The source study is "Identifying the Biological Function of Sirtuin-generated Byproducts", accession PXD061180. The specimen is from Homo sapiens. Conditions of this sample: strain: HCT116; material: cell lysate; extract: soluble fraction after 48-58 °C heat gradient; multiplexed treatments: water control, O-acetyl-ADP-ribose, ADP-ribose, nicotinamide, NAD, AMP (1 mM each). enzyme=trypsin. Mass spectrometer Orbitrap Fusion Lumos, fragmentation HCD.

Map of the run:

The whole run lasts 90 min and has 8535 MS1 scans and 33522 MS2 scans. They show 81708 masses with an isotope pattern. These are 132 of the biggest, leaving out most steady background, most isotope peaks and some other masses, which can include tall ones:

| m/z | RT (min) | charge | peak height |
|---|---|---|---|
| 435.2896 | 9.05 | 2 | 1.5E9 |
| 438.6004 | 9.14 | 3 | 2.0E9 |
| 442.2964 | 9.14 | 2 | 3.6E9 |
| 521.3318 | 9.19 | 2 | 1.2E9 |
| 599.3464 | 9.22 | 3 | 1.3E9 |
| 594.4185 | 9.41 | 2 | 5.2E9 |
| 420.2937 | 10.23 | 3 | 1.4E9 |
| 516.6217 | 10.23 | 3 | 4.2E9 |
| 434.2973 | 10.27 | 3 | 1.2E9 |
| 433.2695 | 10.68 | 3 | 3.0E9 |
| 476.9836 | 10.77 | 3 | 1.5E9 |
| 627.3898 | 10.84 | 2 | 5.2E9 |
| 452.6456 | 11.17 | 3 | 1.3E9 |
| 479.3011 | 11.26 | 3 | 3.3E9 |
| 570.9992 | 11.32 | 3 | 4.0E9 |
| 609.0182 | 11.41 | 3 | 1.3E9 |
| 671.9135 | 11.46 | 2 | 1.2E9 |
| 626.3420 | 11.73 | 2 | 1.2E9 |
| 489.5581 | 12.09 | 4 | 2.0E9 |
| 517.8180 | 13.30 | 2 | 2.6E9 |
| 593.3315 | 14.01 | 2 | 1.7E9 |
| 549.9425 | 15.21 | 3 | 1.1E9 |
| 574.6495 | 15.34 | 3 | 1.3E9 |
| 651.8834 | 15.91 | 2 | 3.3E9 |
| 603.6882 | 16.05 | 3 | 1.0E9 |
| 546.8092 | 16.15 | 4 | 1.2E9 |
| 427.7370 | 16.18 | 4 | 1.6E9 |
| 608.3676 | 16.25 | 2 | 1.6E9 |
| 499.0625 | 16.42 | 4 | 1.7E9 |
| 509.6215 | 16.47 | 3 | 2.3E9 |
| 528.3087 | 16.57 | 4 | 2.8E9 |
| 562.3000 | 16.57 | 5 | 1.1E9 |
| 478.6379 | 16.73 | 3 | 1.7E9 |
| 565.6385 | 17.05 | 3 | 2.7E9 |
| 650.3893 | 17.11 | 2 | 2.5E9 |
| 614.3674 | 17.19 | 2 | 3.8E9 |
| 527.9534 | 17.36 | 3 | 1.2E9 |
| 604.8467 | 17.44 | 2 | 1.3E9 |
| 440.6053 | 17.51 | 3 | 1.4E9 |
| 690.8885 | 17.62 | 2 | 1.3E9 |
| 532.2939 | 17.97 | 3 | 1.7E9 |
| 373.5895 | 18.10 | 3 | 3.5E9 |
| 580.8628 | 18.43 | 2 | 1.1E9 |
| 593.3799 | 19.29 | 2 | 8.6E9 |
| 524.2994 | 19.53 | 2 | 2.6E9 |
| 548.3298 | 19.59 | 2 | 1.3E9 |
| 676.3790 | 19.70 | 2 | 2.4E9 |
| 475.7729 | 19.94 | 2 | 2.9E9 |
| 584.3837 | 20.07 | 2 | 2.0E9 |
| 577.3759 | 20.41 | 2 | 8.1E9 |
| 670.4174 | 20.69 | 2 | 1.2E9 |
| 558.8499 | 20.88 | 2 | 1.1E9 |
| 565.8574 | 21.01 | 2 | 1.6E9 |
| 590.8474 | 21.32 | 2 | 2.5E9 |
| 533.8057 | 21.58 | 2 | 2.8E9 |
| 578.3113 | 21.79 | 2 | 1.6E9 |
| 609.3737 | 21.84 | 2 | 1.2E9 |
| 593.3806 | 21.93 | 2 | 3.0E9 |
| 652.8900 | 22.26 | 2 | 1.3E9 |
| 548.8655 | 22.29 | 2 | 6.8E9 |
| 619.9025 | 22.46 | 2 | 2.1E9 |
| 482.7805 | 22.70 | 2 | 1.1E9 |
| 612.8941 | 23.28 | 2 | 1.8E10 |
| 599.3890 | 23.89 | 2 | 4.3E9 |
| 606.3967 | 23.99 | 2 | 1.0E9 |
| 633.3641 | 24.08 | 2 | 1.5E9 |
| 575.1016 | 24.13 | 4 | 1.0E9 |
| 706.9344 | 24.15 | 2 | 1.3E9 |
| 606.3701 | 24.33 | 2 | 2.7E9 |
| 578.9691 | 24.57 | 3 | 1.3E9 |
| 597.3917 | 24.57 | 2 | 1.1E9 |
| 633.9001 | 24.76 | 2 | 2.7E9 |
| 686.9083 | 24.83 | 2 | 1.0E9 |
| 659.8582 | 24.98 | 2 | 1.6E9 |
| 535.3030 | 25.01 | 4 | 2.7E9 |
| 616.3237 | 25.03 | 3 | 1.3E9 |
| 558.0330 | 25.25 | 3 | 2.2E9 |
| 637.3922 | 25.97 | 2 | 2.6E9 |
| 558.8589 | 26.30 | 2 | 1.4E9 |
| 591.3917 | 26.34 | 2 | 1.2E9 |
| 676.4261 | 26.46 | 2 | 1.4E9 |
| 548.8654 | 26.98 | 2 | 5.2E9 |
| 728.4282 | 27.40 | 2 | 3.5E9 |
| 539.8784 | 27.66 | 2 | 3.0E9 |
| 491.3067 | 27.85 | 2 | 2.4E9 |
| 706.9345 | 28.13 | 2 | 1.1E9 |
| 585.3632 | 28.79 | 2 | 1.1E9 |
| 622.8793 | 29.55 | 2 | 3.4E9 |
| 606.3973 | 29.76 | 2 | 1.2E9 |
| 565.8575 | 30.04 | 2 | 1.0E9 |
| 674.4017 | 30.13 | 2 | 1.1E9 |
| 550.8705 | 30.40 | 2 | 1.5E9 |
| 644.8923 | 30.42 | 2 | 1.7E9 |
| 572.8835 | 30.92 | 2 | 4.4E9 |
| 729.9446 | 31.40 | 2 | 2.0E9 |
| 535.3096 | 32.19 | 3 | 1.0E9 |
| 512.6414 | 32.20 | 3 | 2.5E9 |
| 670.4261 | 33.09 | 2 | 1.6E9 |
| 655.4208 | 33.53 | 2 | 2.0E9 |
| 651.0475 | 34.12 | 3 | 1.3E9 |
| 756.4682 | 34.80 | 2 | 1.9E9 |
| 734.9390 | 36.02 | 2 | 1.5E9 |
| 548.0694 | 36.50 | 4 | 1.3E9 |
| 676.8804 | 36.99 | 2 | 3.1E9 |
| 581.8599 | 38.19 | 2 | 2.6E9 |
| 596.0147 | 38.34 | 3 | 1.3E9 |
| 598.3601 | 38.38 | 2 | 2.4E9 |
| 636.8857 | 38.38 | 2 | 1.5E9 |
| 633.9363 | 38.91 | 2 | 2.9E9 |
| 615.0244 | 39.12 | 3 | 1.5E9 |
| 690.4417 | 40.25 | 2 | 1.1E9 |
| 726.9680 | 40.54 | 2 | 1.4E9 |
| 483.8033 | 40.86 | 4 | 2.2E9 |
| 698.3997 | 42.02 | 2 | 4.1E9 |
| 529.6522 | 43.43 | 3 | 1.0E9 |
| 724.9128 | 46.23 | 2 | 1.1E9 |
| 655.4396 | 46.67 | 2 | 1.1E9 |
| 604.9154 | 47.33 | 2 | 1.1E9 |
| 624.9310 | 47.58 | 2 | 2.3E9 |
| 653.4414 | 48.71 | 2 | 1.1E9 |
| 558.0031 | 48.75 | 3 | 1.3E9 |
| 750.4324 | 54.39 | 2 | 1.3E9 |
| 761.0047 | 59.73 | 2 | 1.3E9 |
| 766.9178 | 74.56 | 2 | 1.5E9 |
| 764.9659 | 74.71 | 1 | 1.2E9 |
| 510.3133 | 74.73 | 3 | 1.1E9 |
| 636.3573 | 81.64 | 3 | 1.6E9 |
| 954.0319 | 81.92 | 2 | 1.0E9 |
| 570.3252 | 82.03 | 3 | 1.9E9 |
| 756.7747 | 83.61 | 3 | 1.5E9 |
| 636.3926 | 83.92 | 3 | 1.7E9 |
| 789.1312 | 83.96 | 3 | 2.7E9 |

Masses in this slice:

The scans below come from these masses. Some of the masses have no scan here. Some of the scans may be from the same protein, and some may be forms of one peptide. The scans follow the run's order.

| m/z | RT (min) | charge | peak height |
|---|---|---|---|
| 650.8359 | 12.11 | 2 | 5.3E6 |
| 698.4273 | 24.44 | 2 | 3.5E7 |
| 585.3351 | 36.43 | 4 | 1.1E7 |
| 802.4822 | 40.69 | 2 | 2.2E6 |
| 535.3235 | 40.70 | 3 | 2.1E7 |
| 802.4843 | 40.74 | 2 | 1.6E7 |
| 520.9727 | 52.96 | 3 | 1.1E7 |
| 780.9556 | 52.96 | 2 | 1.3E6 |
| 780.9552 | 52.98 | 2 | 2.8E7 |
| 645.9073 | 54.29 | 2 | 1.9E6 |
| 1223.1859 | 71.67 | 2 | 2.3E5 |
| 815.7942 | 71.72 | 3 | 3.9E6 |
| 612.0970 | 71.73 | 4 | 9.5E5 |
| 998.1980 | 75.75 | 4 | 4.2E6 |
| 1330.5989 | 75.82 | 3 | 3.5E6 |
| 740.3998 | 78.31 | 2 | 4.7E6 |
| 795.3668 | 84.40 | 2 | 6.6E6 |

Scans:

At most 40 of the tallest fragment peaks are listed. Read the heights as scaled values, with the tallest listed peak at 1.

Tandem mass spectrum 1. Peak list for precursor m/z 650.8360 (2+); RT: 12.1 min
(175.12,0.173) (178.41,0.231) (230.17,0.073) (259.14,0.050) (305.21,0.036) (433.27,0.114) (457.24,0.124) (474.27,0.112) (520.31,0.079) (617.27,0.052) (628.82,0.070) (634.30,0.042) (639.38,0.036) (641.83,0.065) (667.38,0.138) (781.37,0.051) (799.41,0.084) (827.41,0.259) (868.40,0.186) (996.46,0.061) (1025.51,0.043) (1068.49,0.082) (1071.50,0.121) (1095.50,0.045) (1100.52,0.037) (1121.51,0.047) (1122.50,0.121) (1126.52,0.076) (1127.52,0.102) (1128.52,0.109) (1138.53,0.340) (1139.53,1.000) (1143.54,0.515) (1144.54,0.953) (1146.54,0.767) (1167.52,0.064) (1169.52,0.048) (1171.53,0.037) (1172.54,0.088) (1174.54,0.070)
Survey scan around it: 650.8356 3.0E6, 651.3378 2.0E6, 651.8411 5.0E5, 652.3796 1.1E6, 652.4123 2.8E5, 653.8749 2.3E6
Proposed sequence: [TMTpro]-QSFC[Carbamidomethyl]PTTR - high
Protein: AMP deaminase 2 (AMPD2, Q01433)
Peak labels: 175.12 -> y1 | 259.14 -> y2-NH3 | 305.21 -> intact tag | 433.27 -> b1 | 457.24 -> y4-NH3 | 474.27 -> y4 | 520.31 -> b2 | 617.27 -> y5-NH3 | 634.30 -> y5 | 639.38 -> a3 | 641.83 -> precursor-H2O^2 | 667.38 -> b3 | 781.37 -> y6 | 799.41 -> a4 | 827.41 -> b4 | 868.40 -> y7 | 1025.51 -> b6

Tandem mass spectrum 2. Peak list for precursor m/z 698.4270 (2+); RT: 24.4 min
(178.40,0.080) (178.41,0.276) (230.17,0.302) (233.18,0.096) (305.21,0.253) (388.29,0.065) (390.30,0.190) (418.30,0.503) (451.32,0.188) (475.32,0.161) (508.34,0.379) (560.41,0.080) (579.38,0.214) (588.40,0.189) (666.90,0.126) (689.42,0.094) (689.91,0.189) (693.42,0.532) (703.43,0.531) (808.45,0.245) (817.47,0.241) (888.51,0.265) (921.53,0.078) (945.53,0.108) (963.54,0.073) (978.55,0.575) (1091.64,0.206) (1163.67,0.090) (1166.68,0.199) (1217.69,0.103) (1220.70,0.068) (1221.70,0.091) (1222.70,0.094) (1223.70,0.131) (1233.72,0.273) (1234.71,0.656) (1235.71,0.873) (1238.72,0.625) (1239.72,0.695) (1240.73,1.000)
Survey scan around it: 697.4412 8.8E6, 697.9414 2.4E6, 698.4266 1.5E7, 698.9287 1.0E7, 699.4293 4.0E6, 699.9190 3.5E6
Proposed sequence: [TMTpro]-LGLDNAGK[TMTpro] - high
Protein: Small COPII coat GTPase SAR1B (SAR1B, Q9Y6B6) (or a close relative)
Peak labels: 305.21 -> intact tag | 390.30 -> a1 | 418.30 -> b1 | 451.32 -> y1 | 475.32 -> b2 | 508.34 -> y2 | 560.41 -> a3 | 579.38 -> y3 | 588.40 -> b3 | 689.42 -> precursor-H2O^2 | 689.91 -> precursor-NH3^2 | 693.42 -> y4 | 703.43 -> b4 | 808.45 -> y5 | 817.47 -> b5 | 888.51 -> b6 | 921.53 -> y6 | 945.53 -> b7 | 978.55 -> y7

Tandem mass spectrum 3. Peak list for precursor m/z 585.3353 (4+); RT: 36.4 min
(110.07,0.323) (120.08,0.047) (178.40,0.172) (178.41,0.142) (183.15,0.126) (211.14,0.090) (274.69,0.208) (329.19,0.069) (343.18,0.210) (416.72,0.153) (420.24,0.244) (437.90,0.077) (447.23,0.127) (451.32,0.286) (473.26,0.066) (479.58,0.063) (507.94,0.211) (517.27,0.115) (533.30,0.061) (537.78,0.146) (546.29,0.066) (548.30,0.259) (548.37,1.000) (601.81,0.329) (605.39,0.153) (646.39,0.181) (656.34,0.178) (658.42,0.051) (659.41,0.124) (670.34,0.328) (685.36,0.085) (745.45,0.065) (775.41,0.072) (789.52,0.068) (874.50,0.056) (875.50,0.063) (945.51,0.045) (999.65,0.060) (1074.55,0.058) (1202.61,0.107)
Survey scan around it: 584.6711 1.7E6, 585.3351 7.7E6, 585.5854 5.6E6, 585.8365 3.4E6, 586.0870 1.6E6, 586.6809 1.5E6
Proposed sequence: [TMTpro]-DQHFLEQHPLLQPK[TMTpro] - high
Protein: G1/S-specific cyclin-E1 (CCNE1, P24864)
Peak labels: 110.07 -> immonium H | 120.08 -> immonium F | 183.15 -> int(PL-CO) | 211.14 -> int(PL) | 274.69 -> y2^2 | 343.18 -> b3^2 | 416.72 -> b4^2 | 420.24 -> b1 | 447.23 -> b8^3 | 451.32 -> y1 | 473.26 -> b5^2 | 479.58 -> b9^3 | 517.27 -> b10^3 | 537.78 -> b6^2 | 548.30 -> b2 | 548.37 -> y2 | 601.81 -> b7^2 | 658.42 -> y3-H2O | 659.41 -> y3-NH3 | 670.34 -> b8^2 | 685.36 -> b3 | 775.41 -> b10^2 | 789.52 -> y4 | 945.51 -> b5 | 999.65 -> y6 | 1074.55 -> b6 | 1202.61 -> b7

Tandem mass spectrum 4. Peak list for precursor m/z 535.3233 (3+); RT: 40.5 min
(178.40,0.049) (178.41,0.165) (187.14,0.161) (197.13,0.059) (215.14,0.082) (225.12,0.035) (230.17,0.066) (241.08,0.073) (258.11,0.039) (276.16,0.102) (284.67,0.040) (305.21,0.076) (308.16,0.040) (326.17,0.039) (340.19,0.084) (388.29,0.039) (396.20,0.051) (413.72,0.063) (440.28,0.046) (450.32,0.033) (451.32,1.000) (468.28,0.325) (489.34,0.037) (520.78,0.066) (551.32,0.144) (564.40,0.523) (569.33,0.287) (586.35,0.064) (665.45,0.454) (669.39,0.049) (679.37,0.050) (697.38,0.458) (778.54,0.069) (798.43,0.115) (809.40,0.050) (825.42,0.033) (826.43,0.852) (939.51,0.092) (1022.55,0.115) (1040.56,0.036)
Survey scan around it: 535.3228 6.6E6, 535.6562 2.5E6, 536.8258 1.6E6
Proposed sequence: [TMTpro]-YTQELTLK[TMTpro] - high
Protein: Integrin alpha-6 (ITGA6, P23229)
Peak labels: 187.14 -> int(LT-CO) | 197.13 -> int(LT-H2O) | 215.14 -> int(LT) | 258.11 -> int(QE) | 305.21 -> intact tag | 440.28 -> a1 | 451.32 -> y1 | 468.28 -> b1 | 551.32 -> b2-H2O | 564.40 -> y2 | 569.33 -> b2 | 665.45 -> y3 | 669.39 -> a3 | 679.37 -> b3-H2O | 697.38 -> b3 | 778.54 -> y4 | 798.43 -> a4 | 809.40 -> b4-NH3 | 826.43 -> b4 | 939.51 -> b5 | 1022.55 -> b6-H2O | 1040.56 -> b6

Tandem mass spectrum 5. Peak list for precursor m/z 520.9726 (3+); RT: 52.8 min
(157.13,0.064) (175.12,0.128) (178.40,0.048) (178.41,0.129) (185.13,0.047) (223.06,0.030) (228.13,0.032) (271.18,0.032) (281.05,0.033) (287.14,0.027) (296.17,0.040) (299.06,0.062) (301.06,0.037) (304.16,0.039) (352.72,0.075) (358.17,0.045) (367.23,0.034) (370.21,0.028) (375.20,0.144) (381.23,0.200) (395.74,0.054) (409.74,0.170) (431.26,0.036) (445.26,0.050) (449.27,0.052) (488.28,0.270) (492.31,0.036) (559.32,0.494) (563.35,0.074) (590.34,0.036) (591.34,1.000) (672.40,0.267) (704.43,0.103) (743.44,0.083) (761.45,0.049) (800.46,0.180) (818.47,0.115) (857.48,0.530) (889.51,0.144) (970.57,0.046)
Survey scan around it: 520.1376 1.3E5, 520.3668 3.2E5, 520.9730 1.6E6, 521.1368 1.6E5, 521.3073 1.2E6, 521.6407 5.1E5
Proposed sequence: [TMTpro]-GSAALGGALALAER - high
Protein: Mitotic-spindle organizing protein 2B (MZT2B, Q6NZ67)
Peak labels: 157.13 -> int(AL-CO) | 175.12 -> y1 | 185.13 -> int(AL) | 228.13 -> int(LGG) | 287.14 -> y2-NH3 | 304.16 -> y2 | 358.17 -> y3-NH3 | 375.20 -> y3 | 431.26 -> b2-H2O | 449.27 -> b2 | 488.28 -> y4 | 492.31 -> a3 | 559.32 -> y5 | 563.35 -> a4 | 591.34 -> b4 | 672.40 -> y6 | 704.43 -> b5 | 743.44 -> y7 | 761.45 -> b6 | 800.46 -> y8 | 818.47 -> b7 | 857.48 -> y9 | 889.51 -> b8 | 970.57 -> y10

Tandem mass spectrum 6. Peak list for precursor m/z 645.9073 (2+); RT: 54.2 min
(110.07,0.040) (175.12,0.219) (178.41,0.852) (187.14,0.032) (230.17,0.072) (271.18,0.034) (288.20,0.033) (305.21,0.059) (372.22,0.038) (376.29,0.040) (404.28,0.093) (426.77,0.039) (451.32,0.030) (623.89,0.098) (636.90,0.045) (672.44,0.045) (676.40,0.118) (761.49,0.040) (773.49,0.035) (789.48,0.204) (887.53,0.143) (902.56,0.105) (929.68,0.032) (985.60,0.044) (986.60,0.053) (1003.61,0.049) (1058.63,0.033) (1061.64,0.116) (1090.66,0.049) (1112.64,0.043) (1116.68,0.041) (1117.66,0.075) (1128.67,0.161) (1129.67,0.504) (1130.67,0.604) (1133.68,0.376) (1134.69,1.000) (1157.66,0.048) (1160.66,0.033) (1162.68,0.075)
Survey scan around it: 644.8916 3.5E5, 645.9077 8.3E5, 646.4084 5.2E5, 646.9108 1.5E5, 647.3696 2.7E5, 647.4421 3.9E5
Proposed sequence: [TMTpro]-VNTGLLTLR - high
Protein: Neurolysin, mitochondrial (NLN, Q9BYT8)
Peak labels: 175.12 -> y1 | 271.18 -> y2-NH3 | 288.20 -> y2 | 305.21 -> intact tag | 372.22 -> y3-NH3 | 376.29 -> a1 | 404.28 -> b1 | 636.90 -> precursor-H2O^2 | 672.44 -> y6 | 676.40 -> b4 | 761.49 -> a5 | 773.49 -> y7 | 789.48 -> b5 | 887.53 -> y8 | 902.56 -> b6 | 985.60 -> b7-H2O | 986.60 -> b7-H2O M+1 | 1003.61 -> b7

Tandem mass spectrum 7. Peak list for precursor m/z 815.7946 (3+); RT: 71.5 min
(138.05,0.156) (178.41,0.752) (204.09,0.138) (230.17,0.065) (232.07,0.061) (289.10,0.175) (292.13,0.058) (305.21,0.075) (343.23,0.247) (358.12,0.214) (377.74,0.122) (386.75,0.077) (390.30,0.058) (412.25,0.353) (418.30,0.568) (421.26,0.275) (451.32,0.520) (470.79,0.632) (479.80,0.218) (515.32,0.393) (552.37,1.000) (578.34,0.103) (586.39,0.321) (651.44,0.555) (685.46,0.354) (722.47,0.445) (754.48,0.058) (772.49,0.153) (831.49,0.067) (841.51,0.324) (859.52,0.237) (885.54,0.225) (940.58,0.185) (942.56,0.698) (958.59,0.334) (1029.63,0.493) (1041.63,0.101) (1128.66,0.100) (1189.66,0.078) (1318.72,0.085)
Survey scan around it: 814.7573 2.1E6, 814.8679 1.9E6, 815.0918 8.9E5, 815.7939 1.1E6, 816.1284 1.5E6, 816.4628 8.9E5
Proposed sequence: [TMTpro]-LPAVSSVAC[Carbamidomethyl]GASVGYAVTK[TMTpro] - high
Protein: Regulator of chromosome condensation (RCC1, P18754)
Peak labels: 232.07 -> int(AC[Carbamidomethyl]) | 289.10 -> int(AC[Carbamidomethyl]G) | 292.13 -> int(GYA) | 305.21 -> intact tag | 390.30 -> a1 | 418.30 -> b1 | 451.32 -> y1 | 552.37 -> y2 | 586.39 -> b3 | 651.44 -> y3 | 685.46 -> b4 | 722.47 -> y4 | 754.48 -> b5-H2O | 772.49 -> b5 | 841.51 -> b6-H2O | 859.52 -> b6 | 885.54 -> y5 | 940.58 -> b7-H2O | 942.56 -> y6 | 958.59 -> b7 | 1029.63 -> b8 | 1041.63 -> y7 | 1128.66 -> y8 | 1189.66 -> b9

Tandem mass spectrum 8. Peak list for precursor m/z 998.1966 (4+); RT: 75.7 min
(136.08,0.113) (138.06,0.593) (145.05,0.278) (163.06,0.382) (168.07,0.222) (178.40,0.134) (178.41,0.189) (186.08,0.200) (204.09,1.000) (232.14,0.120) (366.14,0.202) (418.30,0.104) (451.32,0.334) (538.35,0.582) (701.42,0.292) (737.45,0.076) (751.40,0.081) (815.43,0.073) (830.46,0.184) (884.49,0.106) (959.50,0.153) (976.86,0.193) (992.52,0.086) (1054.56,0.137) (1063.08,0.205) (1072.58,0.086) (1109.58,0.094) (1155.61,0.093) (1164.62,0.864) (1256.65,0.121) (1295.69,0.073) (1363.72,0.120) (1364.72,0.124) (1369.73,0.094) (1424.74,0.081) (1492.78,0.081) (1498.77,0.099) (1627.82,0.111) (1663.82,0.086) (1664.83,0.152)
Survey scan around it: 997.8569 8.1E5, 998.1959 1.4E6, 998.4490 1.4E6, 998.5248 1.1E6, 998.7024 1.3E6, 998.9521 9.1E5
Proposed sequence: [TMTpro]-LWN[Glycan:HexNAc2Hex9]STFLEEYSK[TMTpro] - fairly high
Protein: Integrin alpha-6 (ITGA6, P23229)
Peak labels: 136.08 -> immonium Y | 138.06 -> oxonium HexNAc fragment | 168.07 -> oxonium HexNAc-2H2O | 186.08 -> oxonium HexNAc-H2O | 204.09 -> oxonium HexNAc | 366.14 -> oxonium HexHexNAc | 418.30 -> b1 | 451.32 -> y1 | 538.35 -> y2 | 701.42 -> y3 | 830.46 -> y4 | 959.50 -> y5 | 1063.08 -> Y0^2 | 1072.58 -> y6 | 1164.62 -> Y1^2 | 1295.69 -> b8 | 1424.74 -> b9

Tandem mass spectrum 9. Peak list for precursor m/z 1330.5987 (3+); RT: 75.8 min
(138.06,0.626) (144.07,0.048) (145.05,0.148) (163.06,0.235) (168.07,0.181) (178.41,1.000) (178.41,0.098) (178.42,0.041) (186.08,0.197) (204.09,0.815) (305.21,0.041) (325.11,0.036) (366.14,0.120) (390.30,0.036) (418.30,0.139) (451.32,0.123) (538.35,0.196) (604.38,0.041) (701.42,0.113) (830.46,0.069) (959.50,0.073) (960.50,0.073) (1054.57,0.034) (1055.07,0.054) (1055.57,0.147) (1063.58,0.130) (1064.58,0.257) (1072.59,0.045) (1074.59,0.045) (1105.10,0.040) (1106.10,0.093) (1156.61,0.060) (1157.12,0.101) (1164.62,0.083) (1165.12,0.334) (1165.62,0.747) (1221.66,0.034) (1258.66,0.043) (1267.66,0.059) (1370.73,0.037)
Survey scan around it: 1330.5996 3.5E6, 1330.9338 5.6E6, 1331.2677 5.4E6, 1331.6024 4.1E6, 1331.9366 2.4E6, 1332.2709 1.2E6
Proposed sequence: none found

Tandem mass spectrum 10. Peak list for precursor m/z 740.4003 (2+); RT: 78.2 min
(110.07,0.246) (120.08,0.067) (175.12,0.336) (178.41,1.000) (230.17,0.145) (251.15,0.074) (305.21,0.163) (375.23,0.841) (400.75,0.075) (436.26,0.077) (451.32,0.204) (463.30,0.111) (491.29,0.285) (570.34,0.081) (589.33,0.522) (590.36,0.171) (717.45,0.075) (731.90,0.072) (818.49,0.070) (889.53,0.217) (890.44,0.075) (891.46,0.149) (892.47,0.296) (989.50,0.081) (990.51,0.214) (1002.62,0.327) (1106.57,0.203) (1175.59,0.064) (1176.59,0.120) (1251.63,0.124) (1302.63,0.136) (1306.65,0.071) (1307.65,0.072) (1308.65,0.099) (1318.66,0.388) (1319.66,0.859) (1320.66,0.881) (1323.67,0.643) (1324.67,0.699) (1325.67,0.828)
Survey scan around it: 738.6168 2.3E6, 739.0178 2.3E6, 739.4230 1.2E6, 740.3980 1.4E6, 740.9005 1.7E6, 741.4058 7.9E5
Proposed sequence: [TMTpro]-WVWDVDSLR - high
Protein: Neurolysin, mitochondrial (NLN, Q9BYT8)
Peak labels: 175.12 -> y1 | 305.21 -> intact tag | 375.23 -> y3 | 463.30 -> a1 | 491.29 -> b1 | 589.33 -> y5 | 590.36 -> b2 | 890.44 -> y7 | 891.46 -> b4 | 989.50 -> y8

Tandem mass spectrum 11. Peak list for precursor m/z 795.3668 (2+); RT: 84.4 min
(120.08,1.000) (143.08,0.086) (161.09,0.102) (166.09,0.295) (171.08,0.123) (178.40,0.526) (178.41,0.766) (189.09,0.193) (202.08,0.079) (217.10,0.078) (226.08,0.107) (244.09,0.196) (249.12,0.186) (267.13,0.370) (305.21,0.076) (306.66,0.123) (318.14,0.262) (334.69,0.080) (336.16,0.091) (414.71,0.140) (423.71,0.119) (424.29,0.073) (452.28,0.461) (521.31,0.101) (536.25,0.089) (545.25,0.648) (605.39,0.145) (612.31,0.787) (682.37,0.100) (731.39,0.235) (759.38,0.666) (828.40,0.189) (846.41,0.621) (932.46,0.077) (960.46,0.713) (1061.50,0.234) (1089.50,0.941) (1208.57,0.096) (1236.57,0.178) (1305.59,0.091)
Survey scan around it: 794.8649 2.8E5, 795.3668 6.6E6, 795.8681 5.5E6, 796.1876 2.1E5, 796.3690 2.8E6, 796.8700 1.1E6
Proposed sequence: [TMTpro]-FC[Carbamidomethyl]FSNEFSTF - high
Protein: Transmembrane emp24 domain-containing protein 7 (TMED7, Q9Y3B3) (or a close relative)
Peak labels: 120.08 -> immonium F | 161.09 -> int(ST-CO) | 166.09 -> y1 | 171.08 -> int(ST-H2O) | 189.09 -> int(ST) | 202.08 -> int(SN) | 226.08 -> int(NE-H2O) | 244.09 -> int(NE) | 249.12 -> y2-H2O | 267.13 -> y2 | 305.21 -> intact tag | 336.16 -> y3-H2O | 424.29 -> a1 | 452.28 -> b1 | 612.31 -> b2 | 731.39 -> a3 | 759.38 -> b3 | 828.40 -> b4-H2O | 846.41 -> b4 | 932.46 -> a5 | 960.46 -> b5 | 1061.50 -> a6 | 1089.50 -> b6 | 1208.57 -> a7 | 1236.57 -> b7 | 1305.59 -> b8-H2O

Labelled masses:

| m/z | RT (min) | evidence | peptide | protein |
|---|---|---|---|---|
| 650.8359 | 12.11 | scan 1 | [TMTpro]-QSFC[Carbamidomethyl]PTTR | AMPD2 |
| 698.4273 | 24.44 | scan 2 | [TMTpro]-LGLDNAGK[TMTpro] | SAR1B (or a close relative) |
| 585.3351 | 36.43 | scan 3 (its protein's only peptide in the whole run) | [TMTpro]-DQHFLEQHPLLQPK[TMTpro] | CCNE1 (rests on one peptide) |
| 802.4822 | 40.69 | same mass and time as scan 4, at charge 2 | [TMTpro]-YTQELTLK[TMTpro] | ITGA6 |
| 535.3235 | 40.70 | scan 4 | [TMTpro]-YTQELTLK[TMTpro] | ITGA6 |
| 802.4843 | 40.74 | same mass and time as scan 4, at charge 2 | [TMTpro]-YTQELTLK[TMTpro] | ITGA6 |
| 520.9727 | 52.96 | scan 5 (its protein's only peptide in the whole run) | [TMTpro]-GSAALGGALALAER | MZT2B (rests on one peptide) |
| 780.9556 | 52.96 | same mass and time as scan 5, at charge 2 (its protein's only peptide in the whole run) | [TMTpro]-GSAALGGALALAER | MZT2B (rests on one peptide) |
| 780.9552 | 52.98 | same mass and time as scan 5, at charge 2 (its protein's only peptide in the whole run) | [TMTpro]-GSAALGGALALAER | MZT2B (rests on one peptide) |
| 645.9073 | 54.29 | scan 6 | [TMTpro]-VNTGLLTLR | NLN |
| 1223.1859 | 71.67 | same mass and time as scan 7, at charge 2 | [TMTpro]-LPAVSSVAC[Carbamidomethyl]GASVGYAVTK[TMTpro] | RCC1 |
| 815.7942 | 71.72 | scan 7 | [TMTpro]-LPAVSSVAC[Carbamidomethyl]GASVGYAVTK[TMTpro] | RCC1 |
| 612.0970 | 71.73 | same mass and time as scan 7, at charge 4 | [TMTpro]-LPAVSSVAC[Carbamidomethyl]GASVGYAVTK[TMTpro] | RCC1 |
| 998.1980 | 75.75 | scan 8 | [TMTpro]-LWN[Glycan:HexNAc2Hex9]STFLEEYSK[TMTpro] | ITGA6 |
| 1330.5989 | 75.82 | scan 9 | unknown | - |
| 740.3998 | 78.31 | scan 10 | [TMTpro]-WVWDVDSLR | NLN |
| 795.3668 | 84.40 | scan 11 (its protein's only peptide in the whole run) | [TMTpro]-FC[Carbamidomethyl]FSNEFSTF | TMED7 (or a close relative) (rests on one peptide) |

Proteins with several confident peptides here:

- Scans 4 and 8: 2 peptides of Integrin alpha-6 (ITGA6, P23229). These scans cover residues 587-594 and 995-1006 of its 1130 residues.
- Scans 6 and 10: 2 peptides of Neurolysin, mitochondrial (NLN, Q9BYT8). These scans cover residues 535-543 and 569-577 of its 704 residues.